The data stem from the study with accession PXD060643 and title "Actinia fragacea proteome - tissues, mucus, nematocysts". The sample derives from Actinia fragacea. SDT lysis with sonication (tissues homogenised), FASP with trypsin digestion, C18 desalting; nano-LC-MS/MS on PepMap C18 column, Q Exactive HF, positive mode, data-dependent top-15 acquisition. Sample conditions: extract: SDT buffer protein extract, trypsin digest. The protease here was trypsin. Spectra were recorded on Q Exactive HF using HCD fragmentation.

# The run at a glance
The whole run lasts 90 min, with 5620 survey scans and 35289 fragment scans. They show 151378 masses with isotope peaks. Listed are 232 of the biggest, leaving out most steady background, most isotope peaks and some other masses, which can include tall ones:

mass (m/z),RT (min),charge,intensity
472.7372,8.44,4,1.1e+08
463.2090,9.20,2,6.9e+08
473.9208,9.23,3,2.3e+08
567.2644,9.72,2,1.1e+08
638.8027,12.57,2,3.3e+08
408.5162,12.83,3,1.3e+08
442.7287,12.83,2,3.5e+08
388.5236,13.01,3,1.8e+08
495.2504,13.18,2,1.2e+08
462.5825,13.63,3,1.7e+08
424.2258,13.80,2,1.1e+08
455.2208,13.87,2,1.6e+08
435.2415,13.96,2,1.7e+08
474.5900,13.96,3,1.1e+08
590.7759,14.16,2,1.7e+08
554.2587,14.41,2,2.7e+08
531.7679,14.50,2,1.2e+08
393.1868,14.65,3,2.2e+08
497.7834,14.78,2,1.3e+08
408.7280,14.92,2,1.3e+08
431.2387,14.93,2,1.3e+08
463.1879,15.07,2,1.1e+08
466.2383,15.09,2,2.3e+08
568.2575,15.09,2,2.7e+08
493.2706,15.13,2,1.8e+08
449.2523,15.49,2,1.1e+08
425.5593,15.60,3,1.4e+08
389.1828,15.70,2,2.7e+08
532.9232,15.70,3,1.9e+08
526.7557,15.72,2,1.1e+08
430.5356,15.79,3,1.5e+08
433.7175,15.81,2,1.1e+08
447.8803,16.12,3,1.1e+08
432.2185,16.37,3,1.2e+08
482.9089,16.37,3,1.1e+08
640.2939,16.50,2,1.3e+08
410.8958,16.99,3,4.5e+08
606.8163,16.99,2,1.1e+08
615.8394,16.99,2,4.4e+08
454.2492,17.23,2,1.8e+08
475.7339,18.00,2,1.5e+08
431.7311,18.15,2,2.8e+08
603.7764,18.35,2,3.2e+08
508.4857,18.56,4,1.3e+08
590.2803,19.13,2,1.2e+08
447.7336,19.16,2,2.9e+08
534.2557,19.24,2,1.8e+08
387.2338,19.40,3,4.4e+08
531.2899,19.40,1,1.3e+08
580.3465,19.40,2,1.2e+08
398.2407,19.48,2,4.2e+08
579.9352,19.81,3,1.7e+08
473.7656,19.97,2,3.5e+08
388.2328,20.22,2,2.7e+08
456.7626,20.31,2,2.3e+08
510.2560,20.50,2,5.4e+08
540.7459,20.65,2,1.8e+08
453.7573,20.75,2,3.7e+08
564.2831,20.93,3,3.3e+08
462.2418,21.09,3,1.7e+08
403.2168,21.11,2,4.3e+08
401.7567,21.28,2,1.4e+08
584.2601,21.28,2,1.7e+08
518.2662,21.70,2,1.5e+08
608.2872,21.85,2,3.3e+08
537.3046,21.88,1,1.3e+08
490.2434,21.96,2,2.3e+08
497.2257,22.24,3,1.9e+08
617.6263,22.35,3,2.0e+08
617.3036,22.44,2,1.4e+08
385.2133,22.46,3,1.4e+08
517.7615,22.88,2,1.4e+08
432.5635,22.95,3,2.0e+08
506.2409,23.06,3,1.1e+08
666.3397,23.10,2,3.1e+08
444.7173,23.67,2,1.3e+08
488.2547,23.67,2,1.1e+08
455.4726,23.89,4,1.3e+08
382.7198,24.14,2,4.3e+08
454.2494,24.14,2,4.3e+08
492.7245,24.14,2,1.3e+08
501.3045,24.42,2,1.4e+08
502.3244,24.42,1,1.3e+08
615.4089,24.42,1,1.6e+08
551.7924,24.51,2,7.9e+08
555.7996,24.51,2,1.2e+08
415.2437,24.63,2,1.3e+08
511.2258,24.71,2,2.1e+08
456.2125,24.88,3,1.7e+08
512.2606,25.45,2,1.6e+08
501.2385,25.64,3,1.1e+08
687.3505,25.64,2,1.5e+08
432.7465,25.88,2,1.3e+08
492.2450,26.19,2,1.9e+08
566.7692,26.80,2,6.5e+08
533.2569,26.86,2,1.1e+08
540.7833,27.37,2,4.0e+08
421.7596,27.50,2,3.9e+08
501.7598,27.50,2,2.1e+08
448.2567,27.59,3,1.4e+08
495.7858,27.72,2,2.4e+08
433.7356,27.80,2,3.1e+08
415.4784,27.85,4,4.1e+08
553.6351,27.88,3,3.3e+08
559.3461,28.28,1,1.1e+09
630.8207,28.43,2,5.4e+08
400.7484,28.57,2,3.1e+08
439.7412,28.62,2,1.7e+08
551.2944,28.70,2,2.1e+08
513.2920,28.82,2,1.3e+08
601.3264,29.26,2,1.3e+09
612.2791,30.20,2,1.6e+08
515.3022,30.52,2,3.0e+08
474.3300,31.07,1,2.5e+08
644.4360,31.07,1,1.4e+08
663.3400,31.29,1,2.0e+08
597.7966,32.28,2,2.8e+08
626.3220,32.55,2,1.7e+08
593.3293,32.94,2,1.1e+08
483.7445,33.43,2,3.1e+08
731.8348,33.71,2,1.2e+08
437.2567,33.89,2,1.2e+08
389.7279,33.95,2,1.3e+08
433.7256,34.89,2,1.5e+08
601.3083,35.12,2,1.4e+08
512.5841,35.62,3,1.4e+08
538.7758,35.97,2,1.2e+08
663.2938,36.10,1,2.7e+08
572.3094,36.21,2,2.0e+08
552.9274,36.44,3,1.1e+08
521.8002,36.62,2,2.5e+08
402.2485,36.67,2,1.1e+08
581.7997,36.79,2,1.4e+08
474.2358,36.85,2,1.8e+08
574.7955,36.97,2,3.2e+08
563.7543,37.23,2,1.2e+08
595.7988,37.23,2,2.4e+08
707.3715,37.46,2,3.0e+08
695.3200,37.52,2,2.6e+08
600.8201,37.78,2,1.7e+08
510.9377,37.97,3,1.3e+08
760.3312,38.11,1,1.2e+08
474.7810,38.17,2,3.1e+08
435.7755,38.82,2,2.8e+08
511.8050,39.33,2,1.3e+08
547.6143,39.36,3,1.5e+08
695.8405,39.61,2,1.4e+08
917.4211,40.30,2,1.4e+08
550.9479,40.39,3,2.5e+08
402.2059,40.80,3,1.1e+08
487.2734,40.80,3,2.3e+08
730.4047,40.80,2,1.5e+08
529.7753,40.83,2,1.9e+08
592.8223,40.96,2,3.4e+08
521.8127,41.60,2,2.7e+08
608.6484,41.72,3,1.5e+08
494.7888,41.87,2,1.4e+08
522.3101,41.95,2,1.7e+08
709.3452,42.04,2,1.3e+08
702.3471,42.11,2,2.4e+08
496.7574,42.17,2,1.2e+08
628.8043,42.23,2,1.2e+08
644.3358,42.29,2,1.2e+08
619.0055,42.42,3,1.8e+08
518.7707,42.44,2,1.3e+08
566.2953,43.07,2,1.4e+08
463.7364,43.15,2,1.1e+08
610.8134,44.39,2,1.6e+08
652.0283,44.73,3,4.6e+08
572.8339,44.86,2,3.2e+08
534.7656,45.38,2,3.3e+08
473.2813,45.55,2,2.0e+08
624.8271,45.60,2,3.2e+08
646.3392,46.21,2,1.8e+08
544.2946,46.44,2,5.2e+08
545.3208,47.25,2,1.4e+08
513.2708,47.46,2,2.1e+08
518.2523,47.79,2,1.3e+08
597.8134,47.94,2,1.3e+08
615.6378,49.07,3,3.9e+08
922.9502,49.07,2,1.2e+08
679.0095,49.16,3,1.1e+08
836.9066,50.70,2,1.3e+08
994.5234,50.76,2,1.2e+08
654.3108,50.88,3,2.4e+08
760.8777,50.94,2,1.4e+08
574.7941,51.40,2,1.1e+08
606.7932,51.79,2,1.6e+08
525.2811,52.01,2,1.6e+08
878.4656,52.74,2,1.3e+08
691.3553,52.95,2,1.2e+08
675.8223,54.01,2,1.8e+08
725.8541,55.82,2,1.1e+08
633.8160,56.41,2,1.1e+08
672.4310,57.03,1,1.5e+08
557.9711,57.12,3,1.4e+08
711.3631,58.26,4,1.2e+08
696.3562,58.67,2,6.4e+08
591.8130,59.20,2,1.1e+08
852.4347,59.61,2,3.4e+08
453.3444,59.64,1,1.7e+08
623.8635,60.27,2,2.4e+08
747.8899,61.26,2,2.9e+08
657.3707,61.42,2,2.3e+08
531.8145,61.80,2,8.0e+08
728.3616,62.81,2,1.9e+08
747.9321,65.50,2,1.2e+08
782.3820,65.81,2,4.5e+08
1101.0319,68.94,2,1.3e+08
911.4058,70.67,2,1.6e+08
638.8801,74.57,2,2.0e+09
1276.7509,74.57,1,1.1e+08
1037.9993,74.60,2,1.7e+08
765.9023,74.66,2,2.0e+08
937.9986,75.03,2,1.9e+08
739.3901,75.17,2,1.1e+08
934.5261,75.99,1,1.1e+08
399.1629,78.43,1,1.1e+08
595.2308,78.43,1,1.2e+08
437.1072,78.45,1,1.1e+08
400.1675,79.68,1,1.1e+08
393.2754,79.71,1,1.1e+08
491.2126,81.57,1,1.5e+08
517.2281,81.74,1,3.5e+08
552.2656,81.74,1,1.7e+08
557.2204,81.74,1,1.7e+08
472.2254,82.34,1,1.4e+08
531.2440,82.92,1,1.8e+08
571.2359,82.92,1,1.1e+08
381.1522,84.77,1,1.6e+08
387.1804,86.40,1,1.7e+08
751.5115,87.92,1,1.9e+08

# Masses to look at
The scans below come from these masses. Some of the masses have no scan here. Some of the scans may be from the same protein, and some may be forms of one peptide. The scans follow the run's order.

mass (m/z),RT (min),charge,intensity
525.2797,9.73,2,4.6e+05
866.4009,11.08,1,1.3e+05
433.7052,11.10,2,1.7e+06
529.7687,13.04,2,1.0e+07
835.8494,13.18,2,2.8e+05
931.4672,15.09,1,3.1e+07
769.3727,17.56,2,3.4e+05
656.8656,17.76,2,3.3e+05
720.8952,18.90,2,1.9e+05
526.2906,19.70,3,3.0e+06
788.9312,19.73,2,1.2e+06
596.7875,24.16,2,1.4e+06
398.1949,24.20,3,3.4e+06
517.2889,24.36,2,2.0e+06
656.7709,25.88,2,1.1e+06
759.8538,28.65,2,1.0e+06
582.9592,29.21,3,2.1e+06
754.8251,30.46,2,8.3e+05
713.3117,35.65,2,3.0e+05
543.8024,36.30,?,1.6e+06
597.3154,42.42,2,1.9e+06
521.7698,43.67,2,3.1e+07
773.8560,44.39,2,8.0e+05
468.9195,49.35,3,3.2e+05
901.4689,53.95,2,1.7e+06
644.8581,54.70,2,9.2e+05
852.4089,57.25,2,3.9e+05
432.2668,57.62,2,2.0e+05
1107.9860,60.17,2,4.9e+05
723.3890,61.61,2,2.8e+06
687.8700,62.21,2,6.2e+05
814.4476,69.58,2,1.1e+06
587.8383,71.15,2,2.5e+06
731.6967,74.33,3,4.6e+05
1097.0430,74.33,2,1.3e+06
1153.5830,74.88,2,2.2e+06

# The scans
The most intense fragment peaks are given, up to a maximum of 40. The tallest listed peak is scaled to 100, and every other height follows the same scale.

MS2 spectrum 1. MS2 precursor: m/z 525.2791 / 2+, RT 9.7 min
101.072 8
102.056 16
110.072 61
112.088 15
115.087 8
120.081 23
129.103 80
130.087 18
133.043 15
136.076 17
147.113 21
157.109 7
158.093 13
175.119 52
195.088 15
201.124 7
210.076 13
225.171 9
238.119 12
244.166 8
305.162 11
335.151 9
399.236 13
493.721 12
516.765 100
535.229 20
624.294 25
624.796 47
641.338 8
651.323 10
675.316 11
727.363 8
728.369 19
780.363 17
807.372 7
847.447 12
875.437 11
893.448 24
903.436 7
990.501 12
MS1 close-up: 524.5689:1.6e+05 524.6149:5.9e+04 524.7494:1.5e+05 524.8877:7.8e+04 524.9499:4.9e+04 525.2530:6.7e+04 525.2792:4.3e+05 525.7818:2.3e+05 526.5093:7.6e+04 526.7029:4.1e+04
What each peak is:
ion	m/z
imm. Q	101.072
imm. E	102.056
imm. R-NH3	112.088
imm. F	120.081
y1-H2O	157.109
y1-NH3	158.093
y1	175.119
y2-NH3	305.162
b3	399.236
parent-NH3^2+	516.765
b5	641.338
y5	651.323
b6	728.369
y6	780.363
a7	847.447
b7	875.437
y7	893.448
Possible peptides:
* RIENQSFR | near certain
Source protein: Polyamine oxidase 1-like (LOC116306661, A0A6P8J550, Actinia tenebrosa)

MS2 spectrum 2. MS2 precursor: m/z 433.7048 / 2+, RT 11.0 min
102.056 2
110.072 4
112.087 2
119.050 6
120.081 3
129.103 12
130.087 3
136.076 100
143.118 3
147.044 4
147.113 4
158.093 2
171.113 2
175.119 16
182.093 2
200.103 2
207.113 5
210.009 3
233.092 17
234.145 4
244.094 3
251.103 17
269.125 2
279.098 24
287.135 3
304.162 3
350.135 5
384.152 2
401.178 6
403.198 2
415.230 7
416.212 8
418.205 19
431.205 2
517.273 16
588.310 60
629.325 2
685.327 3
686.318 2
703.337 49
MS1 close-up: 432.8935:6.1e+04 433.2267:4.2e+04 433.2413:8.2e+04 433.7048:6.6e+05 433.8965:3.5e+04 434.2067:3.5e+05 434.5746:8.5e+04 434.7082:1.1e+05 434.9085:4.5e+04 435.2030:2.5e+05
What each peak is:
ion	m/z
imm. E	102.056
imm. R-NH3	112.087
imm. Y	136.076
AV-CO internal	143.118
y1-NH3	158.093
AV internal	171.113
y1	175.119
NE internal	244.094
a2	251.103
b2	279.098
y2-NH3	287.135
y2	304.162
b3	350.135
y3-NH3	401.178
y3	418.205
y4	517.273
y5	588.310
y6-H2O	685.327
y6-NH3	686.318
y6	703.337
Possible peptides:
* YDAVNER | near certain
Source protein: Mammalian ependymin-related protein 1-like isoform X1 (LOC116299585, A0A6P8IAB4, Actinia tenebrosa)

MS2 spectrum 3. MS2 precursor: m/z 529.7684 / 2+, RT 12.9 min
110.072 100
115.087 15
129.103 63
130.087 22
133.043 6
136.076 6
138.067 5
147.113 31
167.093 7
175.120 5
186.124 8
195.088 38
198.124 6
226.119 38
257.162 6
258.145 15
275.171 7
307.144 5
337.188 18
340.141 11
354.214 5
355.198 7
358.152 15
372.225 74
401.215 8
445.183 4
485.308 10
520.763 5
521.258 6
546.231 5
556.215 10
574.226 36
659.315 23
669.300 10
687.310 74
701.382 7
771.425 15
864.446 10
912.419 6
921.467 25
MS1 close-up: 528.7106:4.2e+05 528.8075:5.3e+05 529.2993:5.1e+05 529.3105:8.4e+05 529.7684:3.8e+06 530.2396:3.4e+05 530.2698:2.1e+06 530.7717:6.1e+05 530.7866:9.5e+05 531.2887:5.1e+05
What each peak is:
ion	m/z
imm. H	110.072
y1-H2O	129.103
y1-NH3	130.087
imm. Y	136.076
y1	147.113
a2	167.093
b2	195.088
PQ-CO internal	198.124
PQ internal	226.119
y2-H2O	257.162
y2-NH3	258.145
y2	275.171
b3-H2O	340.141
y3-H2O	354.214
y3-NH3	355.198
b3	358.152
y3	372.225
b4	445.183
y4	485.308
parent-H2O^2+	520.763
parent-NH3^2+	521.258
a5	546.231
b5-H2O	556.215
b5	574.226
a6	659.315
b6-H2O	669.300
b6	687.310
y6	701.382
y7	864.446
b8	912.419
y8	921.467
Possible peptides:
* HGYSELPQK | near certain
Source protein: Uncharacterized protein LOC116300603 (LOC116300603, A0A6P8ICM1, Actinia tenebrosa)

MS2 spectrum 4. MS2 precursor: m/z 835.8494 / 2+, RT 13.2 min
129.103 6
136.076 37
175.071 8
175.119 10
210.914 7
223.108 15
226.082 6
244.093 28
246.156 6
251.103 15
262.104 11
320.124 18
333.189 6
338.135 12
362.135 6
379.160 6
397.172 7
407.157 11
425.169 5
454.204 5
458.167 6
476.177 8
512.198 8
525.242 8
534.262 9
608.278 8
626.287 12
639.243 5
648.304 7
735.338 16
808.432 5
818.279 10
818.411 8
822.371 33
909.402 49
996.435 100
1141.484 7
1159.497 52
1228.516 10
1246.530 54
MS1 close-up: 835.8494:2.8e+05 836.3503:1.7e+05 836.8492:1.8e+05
What each peak is:
ion	m/z
imm. Y	136.076
b2	175.071
y1	175.119
SY-CO internal	223.108
b3-H2O	244.093
y2	246.156
SY internal	251.103
b3	262.104
SSY-H2O internal	320.124
y3	333.189
SSY internal	338.135
a4	397.172
b4-H2O	407.157
b4	425.169
b5	512.198
y5	534.262
y6	648.304
y7	735.338
y8	822.371
y9	909.402
y10	996.435
y11-H2O	1141.484
y11	1159.497
y12-H2O	1228.516
y12	1246.530
Possible peptides:
* SSSYSYSSSSNSNSAR | near certain
Source protein: Dystroglycan 1 (LOC116304304, A0A6P8ISK5, Actinia tenebrosa)

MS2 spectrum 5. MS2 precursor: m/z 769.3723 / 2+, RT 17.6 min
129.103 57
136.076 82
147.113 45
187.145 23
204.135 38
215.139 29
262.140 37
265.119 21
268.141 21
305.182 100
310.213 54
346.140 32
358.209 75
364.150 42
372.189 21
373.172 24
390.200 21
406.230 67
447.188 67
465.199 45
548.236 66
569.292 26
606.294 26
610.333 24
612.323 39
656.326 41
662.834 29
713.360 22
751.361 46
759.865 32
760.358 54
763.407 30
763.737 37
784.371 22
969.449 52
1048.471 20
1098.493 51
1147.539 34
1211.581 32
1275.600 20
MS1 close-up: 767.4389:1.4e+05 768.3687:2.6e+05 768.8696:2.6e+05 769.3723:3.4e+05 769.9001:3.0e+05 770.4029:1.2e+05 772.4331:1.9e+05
What each peak is:
ion	m/z
y1-H2O	129.103
imm. Y	136.076
y1	147.113
y2	262.140
b2-NH3	268.141
y3-H2O	372.189
y3-NH3	373.172
y3	390.200
b5	610.333
parent-NH3^2+	759.865
Possible peptides:
* QRPIDNC[+57.0215]YVQDK via the M+2 peak | very likely
Source protein: Uncharacterized protein LOC116300603 (LOC116300603, A0A6P8ICM1, Actinia tenebrosa)

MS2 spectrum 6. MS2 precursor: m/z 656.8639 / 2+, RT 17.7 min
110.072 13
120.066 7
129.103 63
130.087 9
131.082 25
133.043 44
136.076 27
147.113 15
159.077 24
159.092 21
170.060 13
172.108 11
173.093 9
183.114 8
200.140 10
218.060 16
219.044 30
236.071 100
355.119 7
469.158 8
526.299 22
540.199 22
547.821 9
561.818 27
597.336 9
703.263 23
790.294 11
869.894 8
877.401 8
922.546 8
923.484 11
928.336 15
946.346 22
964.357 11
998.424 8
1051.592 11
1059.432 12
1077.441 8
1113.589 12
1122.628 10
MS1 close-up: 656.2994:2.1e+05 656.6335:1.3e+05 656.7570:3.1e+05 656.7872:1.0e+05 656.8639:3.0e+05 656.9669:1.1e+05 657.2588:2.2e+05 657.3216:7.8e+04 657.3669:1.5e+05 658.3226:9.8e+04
What each peak is:
ion	m/z
y1	120.066
y2-H2O	173.093
b2-NH3	183.114
b2	200.140
b9^2+	526.299
b10^2+	561.818
b11^2+	597.336
b8	922.546
b9	1051.592
y10	1113.589
b10	1122.628
Possible peptides:
* AKLDRPIQEAAT | likely
Source protein: Uncharacterized protein LOC116300603 (LOC116300603, A0A6P8ICM1, Actinia tenebrosa), if the peptide is right

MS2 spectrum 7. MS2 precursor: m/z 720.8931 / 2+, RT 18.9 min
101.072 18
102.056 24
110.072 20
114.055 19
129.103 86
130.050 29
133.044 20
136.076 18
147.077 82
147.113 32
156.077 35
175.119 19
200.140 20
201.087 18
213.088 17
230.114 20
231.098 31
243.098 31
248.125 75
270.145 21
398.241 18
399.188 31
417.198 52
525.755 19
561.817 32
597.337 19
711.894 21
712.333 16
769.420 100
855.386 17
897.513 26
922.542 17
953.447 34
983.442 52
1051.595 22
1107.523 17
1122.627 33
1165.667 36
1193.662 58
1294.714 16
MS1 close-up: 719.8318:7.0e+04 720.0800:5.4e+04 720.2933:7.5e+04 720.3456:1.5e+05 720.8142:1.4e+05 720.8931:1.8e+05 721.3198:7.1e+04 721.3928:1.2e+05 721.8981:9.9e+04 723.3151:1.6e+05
What each peak is:
ion	m/z
imm. Q	101.072
imm. E	102.056
y1-NH3	130.050
y1	147.077
b2	200.140
y2-H2O	230.114
y2-NH3	231.098
y2	248.125
b10^2+	561.817
b11^2+	597.337
parent-H2O^2+	711.894
b8	922.542
b9	1051.595
b10	1122.627
a11	1165.667
b11	1193.662
b12	1294.714
Possible peptides:
* AKLDRPIQEAATQ | near certain
Source protein: Uncharacterized protein LOC116300603 (LOC116300603, A0A6P8ICM1, Actinia tenebrosa)

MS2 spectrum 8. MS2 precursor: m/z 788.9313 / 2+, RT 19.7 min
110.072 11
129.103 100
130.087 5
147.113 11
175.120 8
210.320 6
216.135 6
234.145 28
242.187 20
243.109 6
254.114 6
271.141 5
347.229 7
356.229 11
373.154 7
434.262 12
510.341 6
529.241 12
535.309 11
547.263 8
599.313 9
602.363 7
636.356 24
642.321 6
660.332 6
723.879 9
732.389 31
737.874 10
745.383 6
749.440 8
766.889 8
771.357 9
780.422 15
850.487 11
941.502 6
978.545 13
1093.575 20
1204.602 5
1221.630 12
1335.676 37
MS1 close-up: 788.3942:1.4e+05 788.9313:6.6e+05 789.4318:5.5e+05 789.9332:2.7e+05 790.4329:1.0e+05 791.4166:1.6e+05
What each peak is:
ion	m/z
y1-H2O	129.103
y1-NH3	130.087
y1	147.113
y2-H2O	216.135
y2	234.145
b2	242.187
NQ internal	243.109
y3	347.229
b3	356.229
y4	434.262
y5	535.309
b5	599.313
y6	636.356
y13-NH3^2+	723.879
y13^2+	732.389
y7	749.440
parent-NH3^2+	780.422
y8	850.487
b8	941.502
y9	978.545
y10	1093.575
y11-NH3	1204.602
y11	1221.630
y12	1335.676
Possible peptides:
* IKNQDQTITTSLSK | near certain
Source protein: Uncharacterized protein LOC116300603 (LOC116300603, A0A6P8ICM1, Actinia tenebrosa)

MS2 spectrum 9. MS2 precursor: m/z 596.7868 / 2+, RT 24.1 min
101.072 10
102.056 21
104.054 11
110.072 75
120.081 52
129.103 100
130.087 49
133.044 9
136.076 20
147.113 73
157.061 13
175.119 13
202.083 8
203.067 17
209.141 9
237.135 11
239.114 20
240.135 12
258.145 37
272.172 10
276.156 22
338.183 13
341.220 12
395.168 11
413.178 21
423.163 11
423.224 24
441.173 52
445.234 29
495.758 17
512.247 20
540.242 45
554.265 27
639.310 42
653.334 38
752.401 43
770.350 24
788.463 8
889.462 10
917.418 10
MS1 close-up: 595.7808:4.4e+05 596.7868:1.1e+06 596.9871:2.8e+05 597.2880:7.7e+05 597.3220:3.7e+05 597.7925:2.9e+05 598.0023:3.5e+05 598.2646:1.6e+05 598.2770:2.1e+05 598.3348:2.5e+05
What each peak is:
ion	m/z
imm. E	102.056
imm. M	104.054
imm. H	110.072
imm. F	120.081
y1-H2O	129.103
y1-NH3	130.087
y1	147.113
b2	203.067
HV-CO internal	209.141
HV internal	237.135
TH internal	239.114
y2-H2O	258.145
y2	276.156
THV internal	338.183
a4	413.178
b4-H2O	423.163
y3	423.224
b4	441.173
y7^2+	445.234
y8^2+	495.758
a5	512.247
b5	540.242
y4	554.265
b6	639.310
y5	653.334
y6	752.401
b7	770.350
y7	889.462
b8	917.418
Possible peptides:
* SDTHVVMFEK | near certain
Source protein: Neprilysin-like (LOC116290885, A0A6P8HBR9, Actinia tenebrosa)

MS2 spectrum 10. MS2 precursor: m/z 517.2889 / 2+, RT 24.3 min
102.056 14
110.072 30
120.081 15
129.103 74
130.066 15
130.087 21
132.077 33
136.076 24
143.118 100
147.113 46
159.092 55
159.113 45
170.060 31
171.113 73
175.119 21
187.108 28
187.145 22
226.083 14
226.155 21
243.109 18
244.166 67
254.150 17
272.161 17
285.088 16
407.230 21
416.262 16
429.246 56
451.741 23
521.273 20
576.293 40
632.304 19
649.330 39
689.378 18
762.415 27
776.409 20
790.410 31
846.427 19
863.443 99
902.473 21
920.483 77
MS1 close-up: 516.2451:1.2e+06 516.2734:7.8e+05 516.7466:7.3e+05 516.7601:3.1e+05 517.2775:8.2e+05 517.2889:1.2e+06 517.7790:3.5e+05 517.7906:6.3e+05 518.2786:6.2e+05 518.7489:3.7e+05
What each peak is:
ion	m/z
y1-H2O	129.103
y1-NH3	130.087
imm. Y	136.076
a2	143.118
y1	147.113
b2	171.113
y2-H2O	226.155
QN internal	243.109
y2	244.166
b3-H2O	254.150
b3	272.161
y3	407.230
y8-H2O^2+	451.741
y4	521.273
y5-NH3	632.304
y5	649.330
y6	762.415
b7	790.410
y8-H2O	902.473
y8	920.483
Possible peptides:
* IGTLQNYPK | near certain
Source protein: Neprilysin-like (LOC116290885, A0A6P8HBR9, Actinia tenebrosa)

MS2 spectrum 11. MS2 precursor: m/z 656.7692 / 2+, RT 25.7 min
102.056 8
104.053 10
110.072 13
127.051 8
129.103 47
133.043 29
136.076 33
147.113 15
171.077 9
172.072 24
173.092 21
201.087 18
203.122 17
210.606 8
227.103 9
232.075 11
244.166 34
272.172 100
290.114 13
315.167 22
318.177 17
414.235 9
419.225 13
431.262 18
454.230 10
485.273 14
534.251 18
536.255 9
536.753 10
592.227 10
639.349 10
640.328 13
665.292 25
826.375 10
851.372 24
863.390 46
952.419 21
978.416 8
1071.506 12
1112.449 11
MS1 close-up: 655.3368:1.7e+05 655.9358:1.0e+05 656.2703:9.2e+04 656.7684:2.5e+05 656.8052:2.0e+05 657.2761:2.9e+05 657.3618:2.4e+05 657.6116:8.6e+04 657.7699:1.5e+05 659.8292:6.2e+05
What each peak is:
ion	m/z
imm. E	102.056
imm. M	104.053
y1-H2O	129.103
imm. C(cam)	133.043
y1	147.113
a2	173.092
b2	201.087
y4	419.225
y5	534.251
y6	665.292
y7	851.372
y8	952.419
y9	1112.449
Possible peptides:
* AEC[+57.0215]TWMDGNTK | near certain
Source protein: Neprilysin-like (LOC116290885, A0A6P8HBR9, Actinia tenebrosa)

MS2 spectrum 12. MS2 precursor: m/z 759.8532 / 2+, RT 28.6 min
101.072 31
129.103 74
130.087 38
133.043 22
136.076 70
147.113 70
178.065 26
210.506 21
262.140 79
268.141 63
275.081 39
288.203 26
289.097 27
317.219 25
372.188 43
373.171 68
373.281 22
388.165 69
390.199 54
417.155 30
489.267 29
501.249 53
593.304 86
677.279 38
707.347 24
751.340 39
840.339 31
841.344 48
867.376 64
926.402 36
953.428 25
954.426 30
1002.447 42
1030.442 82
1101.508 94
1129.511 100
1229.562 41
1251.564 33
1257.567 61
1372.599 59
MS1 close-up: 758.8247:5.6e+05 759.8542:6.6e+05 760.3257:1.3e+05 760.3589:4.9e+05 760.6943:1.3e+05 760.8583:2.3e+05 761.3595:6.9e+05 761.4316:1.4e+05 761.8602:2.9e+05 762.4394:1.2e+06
What each peak is:
ion	m/z
imm. Q	101.072
y1-H2O	129.103
y1-NH3	130.087
imm. C(cam)	133.043
imm. Y	136.076
y1	147.113
y2	262.140
b2	268.141
NC[+57.0215] internal	275.081
y3-H2O	372.188
y3-NH3	373.171
y3	390.199
y4	489.267
b5	593.304
b6	707.347
parent-NH3^2+	751.340
b7	867.376
y7	926.402
a8	1002.447
b8	1030.442
a9	1101.508
b9	1129.511
y10	1251.564
b10	1257.567
b11	1372.599
Possible peptides:
* [-17.0265]-QRPIDNC[+57.0215]YVQDK | near certain
Source protein: Uncharacterized protein LOC116300603 (LOC116300603, A0A6P8ICM1, Actinia tenebrosa)

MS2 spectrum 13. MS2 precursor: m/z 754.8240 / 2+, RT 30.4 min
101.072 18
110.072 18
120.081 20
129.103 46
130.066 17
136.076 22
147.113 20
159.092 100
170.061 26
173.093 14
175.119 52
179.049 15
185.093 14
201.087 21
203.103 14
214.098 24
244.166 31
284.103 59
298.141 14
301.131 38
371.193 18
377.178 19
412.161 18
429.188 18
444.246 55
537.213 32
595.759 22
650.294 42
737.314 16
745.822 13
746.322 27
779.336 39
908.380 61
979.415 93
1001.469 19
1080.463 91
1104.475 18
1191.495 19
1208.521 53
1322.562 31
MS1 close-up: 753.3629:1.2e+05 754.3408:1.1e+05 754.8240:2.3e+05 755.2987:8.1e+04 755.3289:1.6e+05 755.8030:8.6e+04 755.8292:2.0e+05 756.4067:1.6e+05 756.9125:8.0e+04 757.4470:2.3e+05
What each peak is:
ion	m/z
imm. Q	101.072
imm. W	159.092
TA internal	173.093
y1	175.119
AE internal	201.087
b2-NH3	284.103
b2	301.131
y3	377.178
b3-NH3	412.161
b3	429.188
y4	537.213
y10-H2O^2+	595.759
y5	650.294
parent-H2O^2+	745.822
y6	779.336
y7	908.380
y8	979.415
y9	1080.463
y10-NH3	1191.495
y10	1208.521
y11	1322.562
Possible peptides:
* WNQTAEELC[+57.0215]SDR | near certain
Source protein: Uncharacterized protein LOC116300603 (LOC116300603, A0A6P8ICM1, Actinia tenebrosa)

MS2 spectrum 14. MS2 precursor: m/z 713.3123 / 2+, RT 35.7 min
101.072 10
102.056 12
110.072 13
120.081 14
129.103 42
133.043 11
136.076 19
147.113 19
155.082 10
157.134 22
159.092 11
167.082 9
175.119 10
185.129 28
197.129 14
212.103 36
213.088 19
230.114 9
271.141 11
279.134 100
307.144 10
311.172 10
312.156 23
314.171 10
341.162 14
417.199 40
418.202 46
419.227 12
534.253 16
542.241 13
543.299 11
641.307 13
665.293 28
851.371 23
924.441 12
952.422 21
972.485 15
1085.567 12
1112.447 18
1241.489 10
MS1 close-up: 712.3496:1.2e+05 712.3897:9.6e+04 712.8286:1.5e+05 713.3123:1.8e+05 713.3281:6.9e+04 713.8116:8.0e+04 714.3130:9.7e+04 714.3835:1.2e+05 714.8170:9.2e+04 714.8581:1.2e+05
Compared with scan 11, the neutral mass is about 113.09 Da heavier. The peaks in common include scan 11's y1, y4, y5, y6, y7, y8 and y9. Moved by the same mass: scan 11's b2 to 314.171 (b3 here).
What each peak is:
ion	m/z
imm. E	102.056
y1-H2O	129.103
imm. C(cam)	133.043
y1	147.113
a2	157.134
imm. W	159.092
b2	185.129
b3	314.171
y4	419.227
y5	534.253
y6	665.293
y7	851.371
y8	952.422
y9	1112.447
y10	1241.489
Possible peptides:
* LAEC[+57.0215]TWMDGNTK | near certain
Source protein: Neprilysin-like (LOC116290885, A0A6P8HBR9, Actinia tenebrosa)

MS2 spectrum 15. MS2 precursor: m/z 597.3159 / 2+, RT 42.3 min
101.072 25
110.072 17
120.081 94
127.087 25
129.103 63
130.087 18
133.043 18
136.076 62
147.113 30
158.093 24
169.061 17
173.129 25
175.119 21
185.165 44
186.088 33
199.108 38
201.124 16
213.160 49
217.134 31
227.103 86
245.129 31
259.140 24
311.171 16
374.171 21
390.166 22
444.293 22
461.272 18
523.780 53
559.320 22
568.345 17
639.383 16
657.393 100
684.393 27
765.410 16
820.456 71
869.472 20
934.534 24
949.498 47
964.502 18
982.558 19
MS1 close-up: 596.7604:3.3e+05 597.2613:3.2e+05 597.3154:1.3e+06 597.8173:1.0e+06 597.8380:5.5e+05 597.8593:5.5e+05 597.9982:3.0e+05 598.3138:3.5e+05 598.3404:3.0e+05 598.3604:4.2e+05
What each peak is:
ion	m/z
imm. F	120.081
y1-H2O	129.103
y1-NH3	130.087
imm. Y	136.076
y1	147.113
SI-CO internal	173.129
PE-CO internal	199.108
SI internal	201.124
a2	217.134
PE internal	227.103
b2	245.129
PVN internal	311.171
b3	374.171
PEY internal	390.166
y4	461.272
y9^2+	523.780
y6-H2O	639.383
y6	657.393
y7	820.456
y8	949.498
Possible peptides:
* FPEYPVNSIK | near certain
Source protein: N(G),N(G)-dimethylarginine dimethylaminohydrolase 1-like (LOC116297031, A0A6P8I8P1, Actinia tenebrosa)

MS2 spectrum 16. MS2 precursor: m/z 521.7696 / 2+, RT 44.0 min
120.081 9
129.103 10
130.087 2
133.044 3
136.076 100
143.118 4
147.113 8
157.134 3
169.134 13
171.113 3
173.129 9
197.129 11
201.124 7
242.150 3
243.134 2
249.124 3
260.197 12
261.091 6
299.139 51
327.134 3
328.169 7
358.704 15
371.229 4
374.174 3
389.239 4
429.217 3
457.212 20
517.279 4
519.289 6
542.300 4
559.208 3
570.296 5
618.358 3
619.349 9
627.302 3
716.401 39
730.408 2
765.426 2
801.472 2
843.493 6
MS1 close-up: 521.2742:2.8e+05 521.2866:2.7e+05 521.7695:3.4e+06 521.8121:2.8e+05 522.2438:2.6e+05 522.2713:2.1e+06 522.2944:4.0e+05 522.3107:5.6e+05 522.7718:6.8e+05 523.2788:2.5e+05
What each peak is:
ion	m/z
imm. F	120.081
a2	249.124
y5	519.289
y6	618.358
y7	765.426
Possible peptides:
* EFFVGVSTR via the M+1 peak | toss-up
* YNFRSIDK | long shot
Source protein: N(G),N(G)-dimethylarginine dimethylaminohydrolase 1-like (LOC116297031, A0A6P8I8P1, Actinia tenebrosa), if the peptide is right

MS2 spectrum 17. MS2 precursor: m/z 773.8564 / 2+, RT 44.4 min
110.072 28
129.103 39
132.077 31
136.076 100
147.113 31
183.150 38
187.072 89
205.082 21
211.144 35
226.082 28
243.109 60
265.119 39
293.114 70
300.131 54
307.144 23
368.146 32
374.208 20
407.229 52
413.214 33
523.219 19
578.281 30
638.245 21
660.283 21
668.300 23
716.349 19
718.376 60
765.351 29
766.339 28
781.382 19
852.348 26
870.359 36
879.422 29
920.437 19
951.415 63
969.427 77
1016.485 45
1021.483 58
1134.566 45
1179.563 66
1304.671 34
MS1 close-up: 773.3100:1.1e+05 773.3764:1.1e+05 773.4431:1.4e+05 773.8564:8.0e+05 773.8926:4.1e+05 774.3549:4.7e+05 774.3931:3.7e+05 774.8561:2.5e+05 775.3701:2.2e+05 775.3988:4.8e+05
What each peak is: none
Possible peptides: no peptide assigned

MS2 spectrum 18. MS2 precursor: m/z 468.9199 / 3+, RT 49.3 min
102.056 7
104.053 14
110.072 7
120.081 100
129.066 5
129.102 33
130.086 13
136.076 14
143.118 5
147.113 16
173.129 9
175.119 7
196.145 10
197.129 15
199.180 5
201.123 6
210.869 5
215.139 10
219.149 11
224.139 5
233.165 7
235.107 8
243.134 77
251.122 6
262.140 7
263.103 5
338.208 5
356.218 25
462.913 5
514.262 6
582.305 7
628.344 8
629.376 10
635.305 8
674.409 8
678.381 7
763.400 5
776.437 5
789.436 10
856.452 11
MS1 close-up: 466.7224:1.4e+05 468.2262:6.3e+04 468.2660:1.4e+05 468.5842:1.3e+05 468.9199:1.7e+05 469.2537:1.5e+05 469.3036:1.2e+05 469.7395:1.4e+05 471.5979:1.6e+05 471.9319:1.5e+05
What each peak is:
ion	m/z
imm. E	102.056
imm. M	104.053
y1-H2O	129.102
y1-NH3	130.086
y1	147.113
b2-H2O	224.139
y2	262.140
parent-H2O^3+	462.913
y10^2+	582.305
y5	635.305
y6	763.400
Possible peptides:
* QLAESLKELMDK | very likely
Source protein: Uncharacterized protein LOC116300603 (LOC116300603, A0A6P8ICM1, Actinia tenebrosa)

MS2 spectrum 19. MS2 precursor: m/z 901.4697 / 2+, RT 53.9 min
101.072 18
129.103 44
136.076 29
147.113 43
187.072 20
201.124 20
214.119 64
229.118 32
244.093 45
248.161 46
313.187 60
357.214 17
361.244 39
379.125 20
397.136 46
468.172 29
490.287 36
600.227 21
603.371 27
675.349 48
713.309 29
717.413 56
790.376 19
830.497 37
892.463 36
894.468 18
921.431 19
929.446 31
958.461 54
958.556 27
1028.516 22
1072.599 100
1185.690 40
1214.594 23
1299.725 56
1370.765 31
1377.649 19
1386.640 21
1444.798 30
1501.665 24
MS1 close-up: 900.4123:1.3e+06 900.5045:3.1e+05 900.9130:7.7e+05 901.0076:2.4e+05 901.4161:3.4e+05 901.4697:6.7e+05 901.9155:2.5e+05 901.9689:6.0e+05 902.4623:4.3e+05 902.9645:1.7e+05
What each peak is:
ion	m/z
a1	101.072
y1-H2O	129.103
y1	147.113
b2	244.093
y2	248.161
y3	361.244
y4	490.287
b6-NH3	600.227
y5	603.371
b7-NH3	713.309
y6	717.413
y7	830.497
parent-H2O^2+	892.463
y8	958.556
y9	1072.599
y10	1185.690
y11	1299.725
y12	1370.765
Possible peptides:
* QDSTANLNQLNLELTK | near certain
Source protein: Uncharacterized protein LOC116300603 (LOC116300603, A0A6P8ICM1, Actinia tenebrosa)

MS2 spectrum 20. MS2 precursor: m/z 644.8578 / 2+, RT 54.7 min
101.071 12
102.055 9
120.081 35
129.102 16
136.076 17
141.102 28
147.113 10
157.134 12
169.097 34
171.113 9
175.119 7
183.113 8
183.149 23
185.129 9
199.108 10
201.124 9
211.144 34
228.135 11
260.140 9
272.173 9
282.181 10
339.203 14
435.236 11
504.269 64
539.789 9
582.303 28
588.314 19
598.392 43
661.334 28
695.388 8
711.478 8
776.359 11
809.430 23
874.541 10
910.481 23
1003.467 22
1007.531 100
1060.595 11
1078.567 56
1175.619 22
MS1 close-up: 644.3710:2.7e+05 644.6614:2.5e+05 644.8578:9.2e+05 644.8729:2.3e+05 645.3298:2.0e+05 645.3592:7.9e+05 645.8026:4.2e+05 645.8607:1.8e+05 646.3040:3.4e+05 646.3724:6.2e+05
What each peak is:
ion	m/z
imm. F	120.081
imm. Y	136.076
PA-CO internal	141.102
PA internal	169.097
PT-CO internal	171.113
y1	175.119
a2	183.149
PT internal	199.108
b2	211.144
NI internal	228.135
y2	272.173
b3	282.181
y3	435.236
y8^2+	504.269
y9^2+	539.789
y4	582.303
y10^2+	588.314
y5	695.388
y6	809.430
y7	910.481
y8	1007.531
y9	1078.567
y10	1175.619
Possible peptides:
* IPAPTNIFYPR | near certain
Source protein: Polyamine oxidase 1-like (LOC116306661, A0A6P8J550, Actinia tenebrosa)

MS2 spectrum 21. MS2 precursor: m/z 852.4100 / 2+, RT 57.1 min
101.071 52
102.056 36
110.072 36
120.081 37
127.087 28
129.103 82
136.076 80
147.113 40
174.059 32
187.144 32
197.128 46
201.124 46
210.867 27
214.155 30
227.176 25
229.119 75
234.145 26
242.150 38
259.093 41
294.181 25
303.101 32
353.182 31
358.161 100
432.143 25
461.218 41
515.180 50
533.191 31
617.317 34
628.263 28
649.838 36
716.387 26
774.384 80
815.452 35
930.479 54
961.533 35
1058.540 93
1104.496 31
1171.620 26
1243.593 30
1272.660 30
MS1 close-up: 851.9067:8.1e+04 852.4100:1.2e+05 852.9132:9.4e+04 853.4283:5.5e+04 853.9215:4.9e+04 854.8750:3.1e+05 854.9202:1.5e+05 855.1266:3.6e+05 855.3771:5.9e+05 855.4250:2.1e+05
What each peak is:
ion	m/z
imm. Q	101.071
imm. E	102.056
y1-H2O	129.103
y1	147.113
b1	174.059
b2	303.101
b3	432.143
y4	461.218
b4-H2O	515.180
b4	533.191
y5	617.317
b5-H2O	628.263
y6	716.387
y7	815.452
y8	930.479
y9	1058.540
y10	1171.620
b10	1243.593
y11	1272.660
Possible peptides:
* [+42.0106]-MEETIQDVVRPGC[+57.0215]K | near certain
Source protein: Uncharacterized protein LOC116307350 (LOC116307350, A0A6P8J687, Actinia tenebrosa)

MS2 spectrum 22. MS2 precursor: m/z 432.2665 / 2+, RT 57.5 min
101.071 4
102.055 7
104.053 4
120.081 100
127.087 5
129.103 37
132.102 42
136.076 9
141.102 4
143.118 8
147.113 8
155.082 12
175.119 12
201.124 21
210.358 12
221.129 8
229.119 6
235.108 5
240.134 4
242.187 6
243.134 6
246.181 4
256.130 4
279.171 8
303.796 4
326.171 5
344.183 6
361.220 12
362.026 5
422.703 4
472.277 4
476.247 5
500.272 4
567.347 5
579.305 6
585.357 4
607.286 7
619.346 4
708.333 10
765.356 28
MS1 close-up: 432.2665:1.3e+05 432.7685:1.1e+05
What each peak is:
ion	m/z
imm. E	102.055
imm. F	120.081
y1	132.102
b2	242.187
IET-H2O internal	326.171
IET internal	344.183
b4	472.277
b5	619.346
Possible peptides:
* KIETFLI | very likely
Source protein: Dystroglycan 1 (LOC116304304, A0A6P8ISK5, Actinia tenebrosa)

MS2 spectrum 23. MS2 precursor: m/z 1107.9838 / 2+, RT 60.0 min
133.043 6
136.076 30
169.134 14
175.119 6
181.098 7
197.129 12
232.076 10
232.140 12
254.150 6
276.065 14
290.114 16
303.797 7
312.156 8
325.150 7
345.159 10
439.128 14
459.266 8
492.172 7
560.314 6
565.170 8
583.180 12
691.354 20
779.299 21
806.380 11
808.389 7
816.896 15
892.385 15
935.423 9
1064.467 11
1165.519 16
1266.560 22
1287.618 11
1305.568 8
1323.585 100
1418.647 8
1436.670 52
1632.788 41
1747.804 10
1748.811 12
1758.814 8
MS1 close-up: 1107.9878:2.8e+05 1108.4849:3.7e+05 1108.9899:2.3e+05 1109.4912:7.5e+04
What each peak is:
ion	m/z
imm. C(cam)	133.043
imm. Y	136.076
PV-CO internal	169.134
y1	175.119
PV internal	197.129
y2	232.140
C[+57.0215]D internal	276.065
b3-H2O	290.114
DPV internal	312.156
YC[+57.0215]D internal	439.128
y4	459.266
y5	560.314
b5-H2O	565.170
b5	583.180
y6	691.354
b7	779.299
y7	806.380
y15-NH3^2+	808.389
y15^2+	816.896
b8	892.385
y8	935.423
y9	1064.467
y10	1165.519
y11	1266.560
y12-H2O	1305.568
y12	1323.585
y13-H2O	1418.647
y13	1436.670
y15	1632.788
y16	1747.804
y16 isotope	1748.811
Possible peptides:
* GSYC[+57.0215]DPVLGTTEEDMTNLGR | near certain
Source protein: Polyamine oxidase 1-like (LOC116306661, A0A6P8J550, Actinia tenebrosa)

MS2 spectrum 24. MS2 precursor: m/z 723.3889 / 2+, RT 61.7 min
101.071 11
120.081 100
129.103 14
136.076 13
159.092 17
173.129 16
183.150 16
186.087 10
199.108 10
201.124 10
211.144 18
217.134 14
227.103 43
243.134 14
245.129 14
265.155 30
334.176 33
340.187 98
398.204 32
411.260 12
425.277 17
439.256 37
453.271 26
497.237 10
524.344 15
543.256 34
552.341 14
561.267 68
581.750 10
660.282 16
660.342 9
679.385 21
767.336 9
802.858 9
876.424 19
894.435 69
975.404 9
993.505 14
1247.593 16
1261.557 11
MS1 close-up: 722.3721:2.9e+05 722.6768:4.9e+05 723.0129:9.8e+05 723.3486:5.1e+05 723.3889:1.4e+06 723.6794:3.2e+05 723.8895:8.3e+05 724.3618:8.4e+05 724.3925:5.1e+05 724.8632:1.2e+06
What each peak is:
ion	m/z
imm. F	120.081
imm. Y	136.076
a2	183.150
PE-CO internal	199.108
b2	211.144
PF-CO internal	217.134
PE internal	227.103
EI internal	243.134
PF internal	245.129
y3	334.176
b3	340.187
PGDK internal	398.204
a4	425.277
PEIV internal	439.256
b4	453.271
y4	497.237
a5	524.344
b5	552.341
PGDKY internal	561.267
y8-H2O	876.424
y8	894.435
y9	993.505
Possible peptides:
* LPEIVPGDKYPFA | near certain
Source protein: Uncharacterized protein LOC116300603 (LOC116300603, A0A6P8ICM1, Actinia tenebrosa)

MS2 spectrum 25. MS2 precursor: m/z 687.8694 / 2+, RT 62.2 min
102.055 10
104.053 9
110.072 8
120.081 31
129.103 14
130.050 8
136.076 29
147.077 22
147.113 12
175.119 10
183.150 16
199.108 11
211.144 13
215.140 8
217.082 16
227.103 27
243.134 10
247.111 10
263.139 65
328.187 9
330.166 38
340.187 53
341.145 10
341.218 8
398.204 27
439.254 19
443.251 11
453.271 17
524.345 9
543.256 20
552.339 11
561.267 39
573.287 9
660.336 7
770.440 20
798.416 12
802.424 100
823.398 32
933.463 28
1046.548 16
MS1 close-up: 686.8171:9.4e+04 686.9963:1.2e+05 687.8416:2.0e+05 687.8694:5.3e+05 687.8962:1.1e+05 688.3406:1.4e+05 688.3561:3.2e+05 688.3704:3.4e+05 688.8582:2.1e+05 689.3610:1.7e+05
Against scan 24, the neutral mass is about 71.04 Da lighter. Recurring here: scan 24's b2, b3, b4 and b5. Shifted by that mass: that scan's y3 to 263.139 (y2 here), y8 to 823.398 (y7 here).
What each peak is:
ion	m/z
imm. E	102.055
imm. F	120.081
imm. Y	136.076
a2	183.150
b2	211.144
y2	263.139
b3	340.187
PGDK internal	398.204
PEIV internal	439.254
b4	453.271
a5	524.345
b5	552.339
PGDKY internal	561.267
y7	823.398
Possible peptides:
* LPEIVPGDKYPF | likely
Source protein: Uncharacterized protein LOC116300603 (LOC116300603, A0A6P8ICM1, Actinia tenebrosa), if the peptide is right

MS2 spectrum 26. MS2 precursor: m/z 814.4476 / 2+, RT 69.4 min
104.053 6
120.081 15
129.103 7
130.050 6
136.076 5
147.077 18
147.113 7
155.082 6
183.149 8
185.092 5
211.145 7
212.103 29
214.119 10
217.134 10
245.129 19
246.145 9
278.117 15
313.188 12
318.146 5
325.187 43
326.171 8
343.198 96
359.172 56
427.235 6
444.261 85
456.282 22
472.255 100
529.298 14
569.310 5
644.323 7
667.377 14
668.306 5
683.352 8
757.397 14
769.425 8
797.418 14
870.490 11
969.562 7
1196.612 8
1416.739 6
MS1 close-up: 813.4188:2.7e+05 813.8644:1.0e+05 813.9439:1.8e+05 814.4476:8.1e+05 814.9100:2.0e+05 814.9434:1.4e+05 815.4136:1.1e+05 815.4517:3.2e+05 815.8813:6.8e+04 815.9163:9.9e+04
What each peak is:
ion	m/z
y1-H2O	129.103
y1	147.113
a2	183.149
b2	211.145
y8-NH3^2+	427.235
y5	529.298
y6	644.323
y8	870.490
y9	969.562
y13	1416.739
Possible peptides:
* IPSSSWVLLDGPDLK via the M+1 peak | very likely
Source protein: Dystroglycan 1 (LOC116304304, A0A6P8ISK5, Actinia tenebrosa)

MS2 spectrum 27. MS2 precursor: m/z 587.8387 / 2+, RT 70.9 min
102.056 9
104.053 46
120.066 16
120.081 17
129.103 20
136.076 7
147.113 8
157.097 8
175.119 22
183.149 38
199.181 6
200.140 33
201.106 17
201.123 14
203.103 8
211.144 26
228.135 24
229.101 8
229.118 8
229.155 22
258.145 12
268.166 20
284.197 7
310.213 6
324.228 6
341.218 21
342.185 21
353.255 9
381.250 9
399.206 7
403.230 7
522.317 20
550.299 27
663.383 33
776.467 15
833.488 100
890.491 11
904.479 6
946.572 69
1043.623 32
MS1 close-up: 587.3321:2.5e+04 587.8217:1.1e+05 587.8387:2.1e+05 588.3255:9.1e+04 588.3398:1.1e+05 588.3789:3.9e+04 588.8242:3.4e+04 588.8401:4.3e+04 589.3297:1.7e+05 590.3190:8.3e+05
What each peak is:
ion	m/z
imm. E	102.056
imm. M	104.053
imm. F	120.081
y1	175.119
PL-CO internal	183.149
a2	201.106
VE-CO internal	201.123
PL internal	211.144
b2	229.101
VE internal	229.118
PLG internal	268.166
LGL internal	284.197
b3	342.185
PLGL internal	381.250
b4	399.206
y3	403.230
y9^2+	522.317
y4	550.299
y5	663.383
y6	776.467
y7	833.488
y8	946.572
y9	1043.623
Possible peptides:
* MPLGLLFVER | near certain
Source protein: Neprilysin-like (LOC116290885, A0A6P8HBR9, Actinia tenebrosa)

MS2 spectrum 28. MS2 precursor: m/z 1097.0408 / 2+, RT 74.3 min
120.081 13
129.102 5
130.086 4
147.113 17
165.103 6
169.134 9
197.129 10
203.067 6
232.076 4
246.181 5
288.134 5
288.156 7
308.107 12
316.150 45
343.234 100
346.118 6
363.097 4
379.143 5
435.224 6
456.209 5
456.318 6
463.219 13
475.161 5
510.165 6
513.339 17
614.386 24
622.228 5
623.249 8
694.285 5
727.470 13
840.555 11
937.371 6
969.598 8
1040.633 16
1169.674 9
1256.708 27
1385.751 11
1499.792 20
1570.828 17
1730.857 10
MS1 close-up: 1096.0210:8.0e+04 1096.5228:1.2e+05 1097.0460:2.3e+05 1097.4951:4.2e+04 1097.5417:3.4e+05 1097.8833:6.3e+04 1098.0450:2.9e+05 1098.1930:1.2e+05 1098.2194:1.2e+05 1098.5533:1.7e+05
What each peak is:
ion	m/z
imm. F	120.081
y1-H2O	129.102
y1-NH3	130.086
y1	147.113
PV-CO internal	169.134
PV internal	197.129
b2	203.067
C[+57.0215]A internal	232.076
y2	246.181
a3	288.156
FC[+57.0215] internal	308.107
b3	316.150
y3	343.234
C[+57.0215]AN internal	346.118
FC[+57.0215]A internal	379.143
a4	435.224
y4	456.318
b4	463.219
C[+57.0215]ANE internal	475.161
y5	513.339
y6	614.386
b5	623.249
b6	694.285
y7	727.470
y8	840.555
b8	937.371
y9	969.598
y10	1040.633
y11	1169.674
y12	1256.708
y13	1385.751
y14	1499.792
y15	1570.828
y16	1730.857
Possible peptides:
* SDIFC[+57.0215]ANESEAELLTGIPVK | near certain
Source protein: Ribokinase (LOC116291087, A0A6P8HC99, Actinia tenebrosa)

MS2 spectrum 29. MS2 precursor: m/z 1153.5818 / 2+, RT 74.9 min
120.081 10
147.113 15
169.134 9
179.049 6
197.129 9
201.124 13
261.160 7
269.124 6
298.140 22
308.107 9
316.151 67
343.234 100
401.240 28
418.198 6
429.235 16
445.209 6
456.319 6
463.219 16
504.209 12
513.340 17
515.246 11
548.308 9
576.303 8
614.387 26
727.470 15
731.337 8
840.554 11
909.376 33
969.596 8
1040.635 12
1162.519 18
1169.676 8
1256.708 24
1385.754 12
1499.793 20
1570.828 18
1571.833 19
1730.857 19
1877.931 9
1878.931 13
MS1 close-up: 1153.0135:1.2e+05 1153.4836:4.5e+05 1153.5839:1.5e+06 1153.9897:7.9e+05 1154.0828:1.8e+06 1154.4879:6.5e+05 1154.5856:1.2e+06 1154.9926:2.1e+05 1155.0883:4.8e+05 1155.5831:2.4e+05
Relative to scan 28, this peptide measures about 113.08 Da heavier. Recurring here: scan 28's y9, y10, y11, y12, y13, y14, y15 and y16. Moved by the same mass: scan 28's b2 to 316.151 (b3 here), b3 to 429.235 (b4 here), b4 to 576.303 (b5 here).
What each peak is:
ion	m/z
imm. F	120.081
y1	147.113
PV-CO internal	169.134
PV internal	197.129
b2	201.124
IF internal	261.160
b3-H2O	298.140
FC[+57.0215] internal	308.107
b3	316.151
y3	343.234
a4	401.240
b4	429.235
y4	456.319
SDIF internal	463.219
y5	513.340
a5	548.308
b5	576.303
y6	614.387
y7	727.470
y8	840.554
y9	969.596
y10	1040.635
y11	1169.676
y12	1256.708
y13	1385.754
y14	1499.793
y15	1570.828
y15 isotope	1571.833
y16	1730.857
y17	1877.931
y17 isotope	1878.931
Possible peptides:
* LSDIFC[+57.0215]ANESEAELLTGIPVK | near certain
Source protein: Ribokinase (LOC116291087, A0A6P8HC99, Actinia tenebrosa)

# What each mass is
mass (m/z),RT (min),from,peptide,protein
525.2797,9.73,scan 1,RIENQSFR,Polyamine oxidase 1-like (A0A6P8J550)
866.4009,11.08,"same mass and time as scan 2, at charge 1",YDAVNER,Mammalian ependymin-related protein 1-like isoform X1 (A0A6P8IAB4)
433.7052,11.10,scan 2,YDAVNER,Mammalian ependymin-related protein 1-like isoform X1 (A0A6P8IAB4)
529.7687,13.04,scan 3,HGYSELPQK,Uncharacterized protein LOC116300603 (A0A6P8ICM1)
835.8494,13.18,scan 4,SSSYSYSSSSNSNSAR,Dystroglycan 1 (A0A6P8ISK5)
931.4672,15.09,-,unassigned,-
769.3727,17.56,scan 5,QRPIDNC[+57.0215]YVQDK via the M+2 peak,Uncharacterized protein LOC116300603 (A0A6P8ICM1)
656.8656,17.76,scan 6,AKLDRPIQEAAT (uncertain),"Uncharacterized protein LOC116300603 (A0A6P8ICM1), if the peptide is right"
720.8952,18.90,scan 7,AKLDRPIQEAATQ,Uncharacterized protein LOC116300603 (A0A6P8ICM1)
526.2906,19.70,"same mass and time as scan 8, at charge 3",IKNQDQTITTSLSK,Uncharacterized protein LOC116300603 (A0A6P8ICM1)
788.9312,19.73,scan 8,IKNQDQTITTSLSK,Uncharacterized protein LOC116300603 (A0A6P8ICM1)
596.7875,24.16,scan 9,SDTHVVMFEK,Neprilysin-like (A0A6P8HBR9)
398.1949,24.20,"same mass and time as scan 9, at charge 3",SDTHVVMFEK,Neprilysin-like (A0A6P8HBR9)
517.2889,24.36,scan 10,IGTLQNYPK,Neprilysin-like (A0A6P8HBR9)
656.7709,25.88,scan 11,AEC[+57.0215]TWMDGNTK,Neprilysin-like (A0A6P8HBR9)
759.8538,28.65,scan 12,[-17.0265]-QRPIDNC[+57.0215]YVQDK,Uncharacterized protein LOC116300603 (A0A6P8ICM1)
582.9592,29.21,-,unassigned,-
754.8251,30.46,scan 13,WNQTAEELC[+57.0215]SDR,Uncharacterized protein LOC116300603 (A0A6P8ICM1)
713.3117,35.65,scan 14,LAEC[+57.0215]TWMDGNTK,Neprilysin-like (A0A6P8HBR9)
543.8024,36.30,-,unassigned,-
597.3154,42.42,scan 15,FPEYPVNSIK,"N(G),N(G)-dimethylarginine dimethylaminohydrolase 1-like (A0A6P8I8P1)"
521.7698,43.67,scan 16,EFFVGVSTR via the M+1 peak (only a guess),"N(G),N(G)-dimethylarginine dimethylaminohydrolase 1-like (A0A6P8I8P1), if the peptide is right"
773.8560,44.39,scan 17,unassigned,-
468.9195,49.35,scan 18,QLAESLKELMDK,Uncharacterized protein LOC116300603 (A0A6P8ICM1)
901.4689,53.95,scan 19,QDSTANLNQLNLELTK,Uncharacterized protein LOC116300603 (A0A6P8ICM1)
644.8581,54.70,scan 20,IPAPTNIFYPR,Polyamine oxidase 1-like (A0A6P8J550)
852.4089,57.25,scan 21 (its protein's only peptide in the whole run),[+42.0106]-MEETIQDVVRPGC[+57.0215]K,Uncharacterized protein LOC116307350 (A0A6P8J687) (rests on one peptide)
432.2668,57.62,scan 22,KIETFLI,Dystroglycan 1 (A0A6P8ISK5)
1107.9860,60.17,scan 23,GSYC[+57.0215]DPVLGTTEEDMTNLGR,Polyamine oxidase 1-like (A0A6P8J550)
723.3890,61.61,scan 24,LPEIVPGDKYPFA,Uncharacterized protein LOC116300603 (A0A6P8ICM1)
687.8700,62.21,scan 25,LPEIVPGDKYPF (uncertain),"Uncharacterized protein LOC116300603 (A0A6P8ICM1), if the peptide is right"
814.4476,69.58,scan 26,IPSSSWVLLDGPDLK via the M+1 peak,Dystroglycan 1 (A0A6P8ISK5)
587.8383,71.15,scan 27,MPLGLLFVER,Neprilysin-like (A0A6P8HBR9)
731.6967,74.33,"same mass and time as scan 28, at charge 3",SDIFC[+57.0215]ANESEAELLTGIPVK,Ribokinase (A0A6P8HC99)
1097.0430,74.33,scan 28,SDIFC[+57.0215]ANESEAELLTGIPVK,Ribokinase (A0A6P8HC99)
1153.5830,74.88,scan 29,LSDIFC[+57.0215]ANESEAELLTGIPVK,Ribokinase (A0A6P8HC99)

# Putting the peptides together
- Scans 1, 20 and 23: 3 peptides of Polyamine oxidase 1-like (LOC116306661, A0A6P8J550, Actinia tenebrosa). These scans cover residues 140-147, 165-175 and 184-203 of its 247 residues.
- Scans 3, 5, 7, 8, 12, 13, 18, 19 and 24: 8 peptides of Uncharacterized protein LOC116300603 (LOC116300603, A0A6P8ICM1, Actinia tenebrosa). These scans cover residues 78-90, 118-129, 161-195, 197-212, 222-233 and 280-292 of its 293 residues. Scans 6 and 25 may belong here too.
- Scans 4, 22 and 26: 3 peptides of Dystroglycan 1 (LOC116304304, A0A6P8ISK5, Actinia tenebrosa). These scans cover residues 2-8, 813-827 and 1874-1889 of its 1905 residues.
- Scans 9, 10, 11, 14 and 27: 5 peptides of Neprilysin-like (LOC116290885, A0A6P8HBR9, Actinia tenebrosa). These scans cover residues 224-233, 439-448, 473-484 and 733-741 of its 763 residues.
- Scans 28 and 29: 2 peptides of Ribokinase (LOC116291087, A0A6P8HC99, Actinia tenebrosa). These scans cover residues 184-204 of its 326 residues.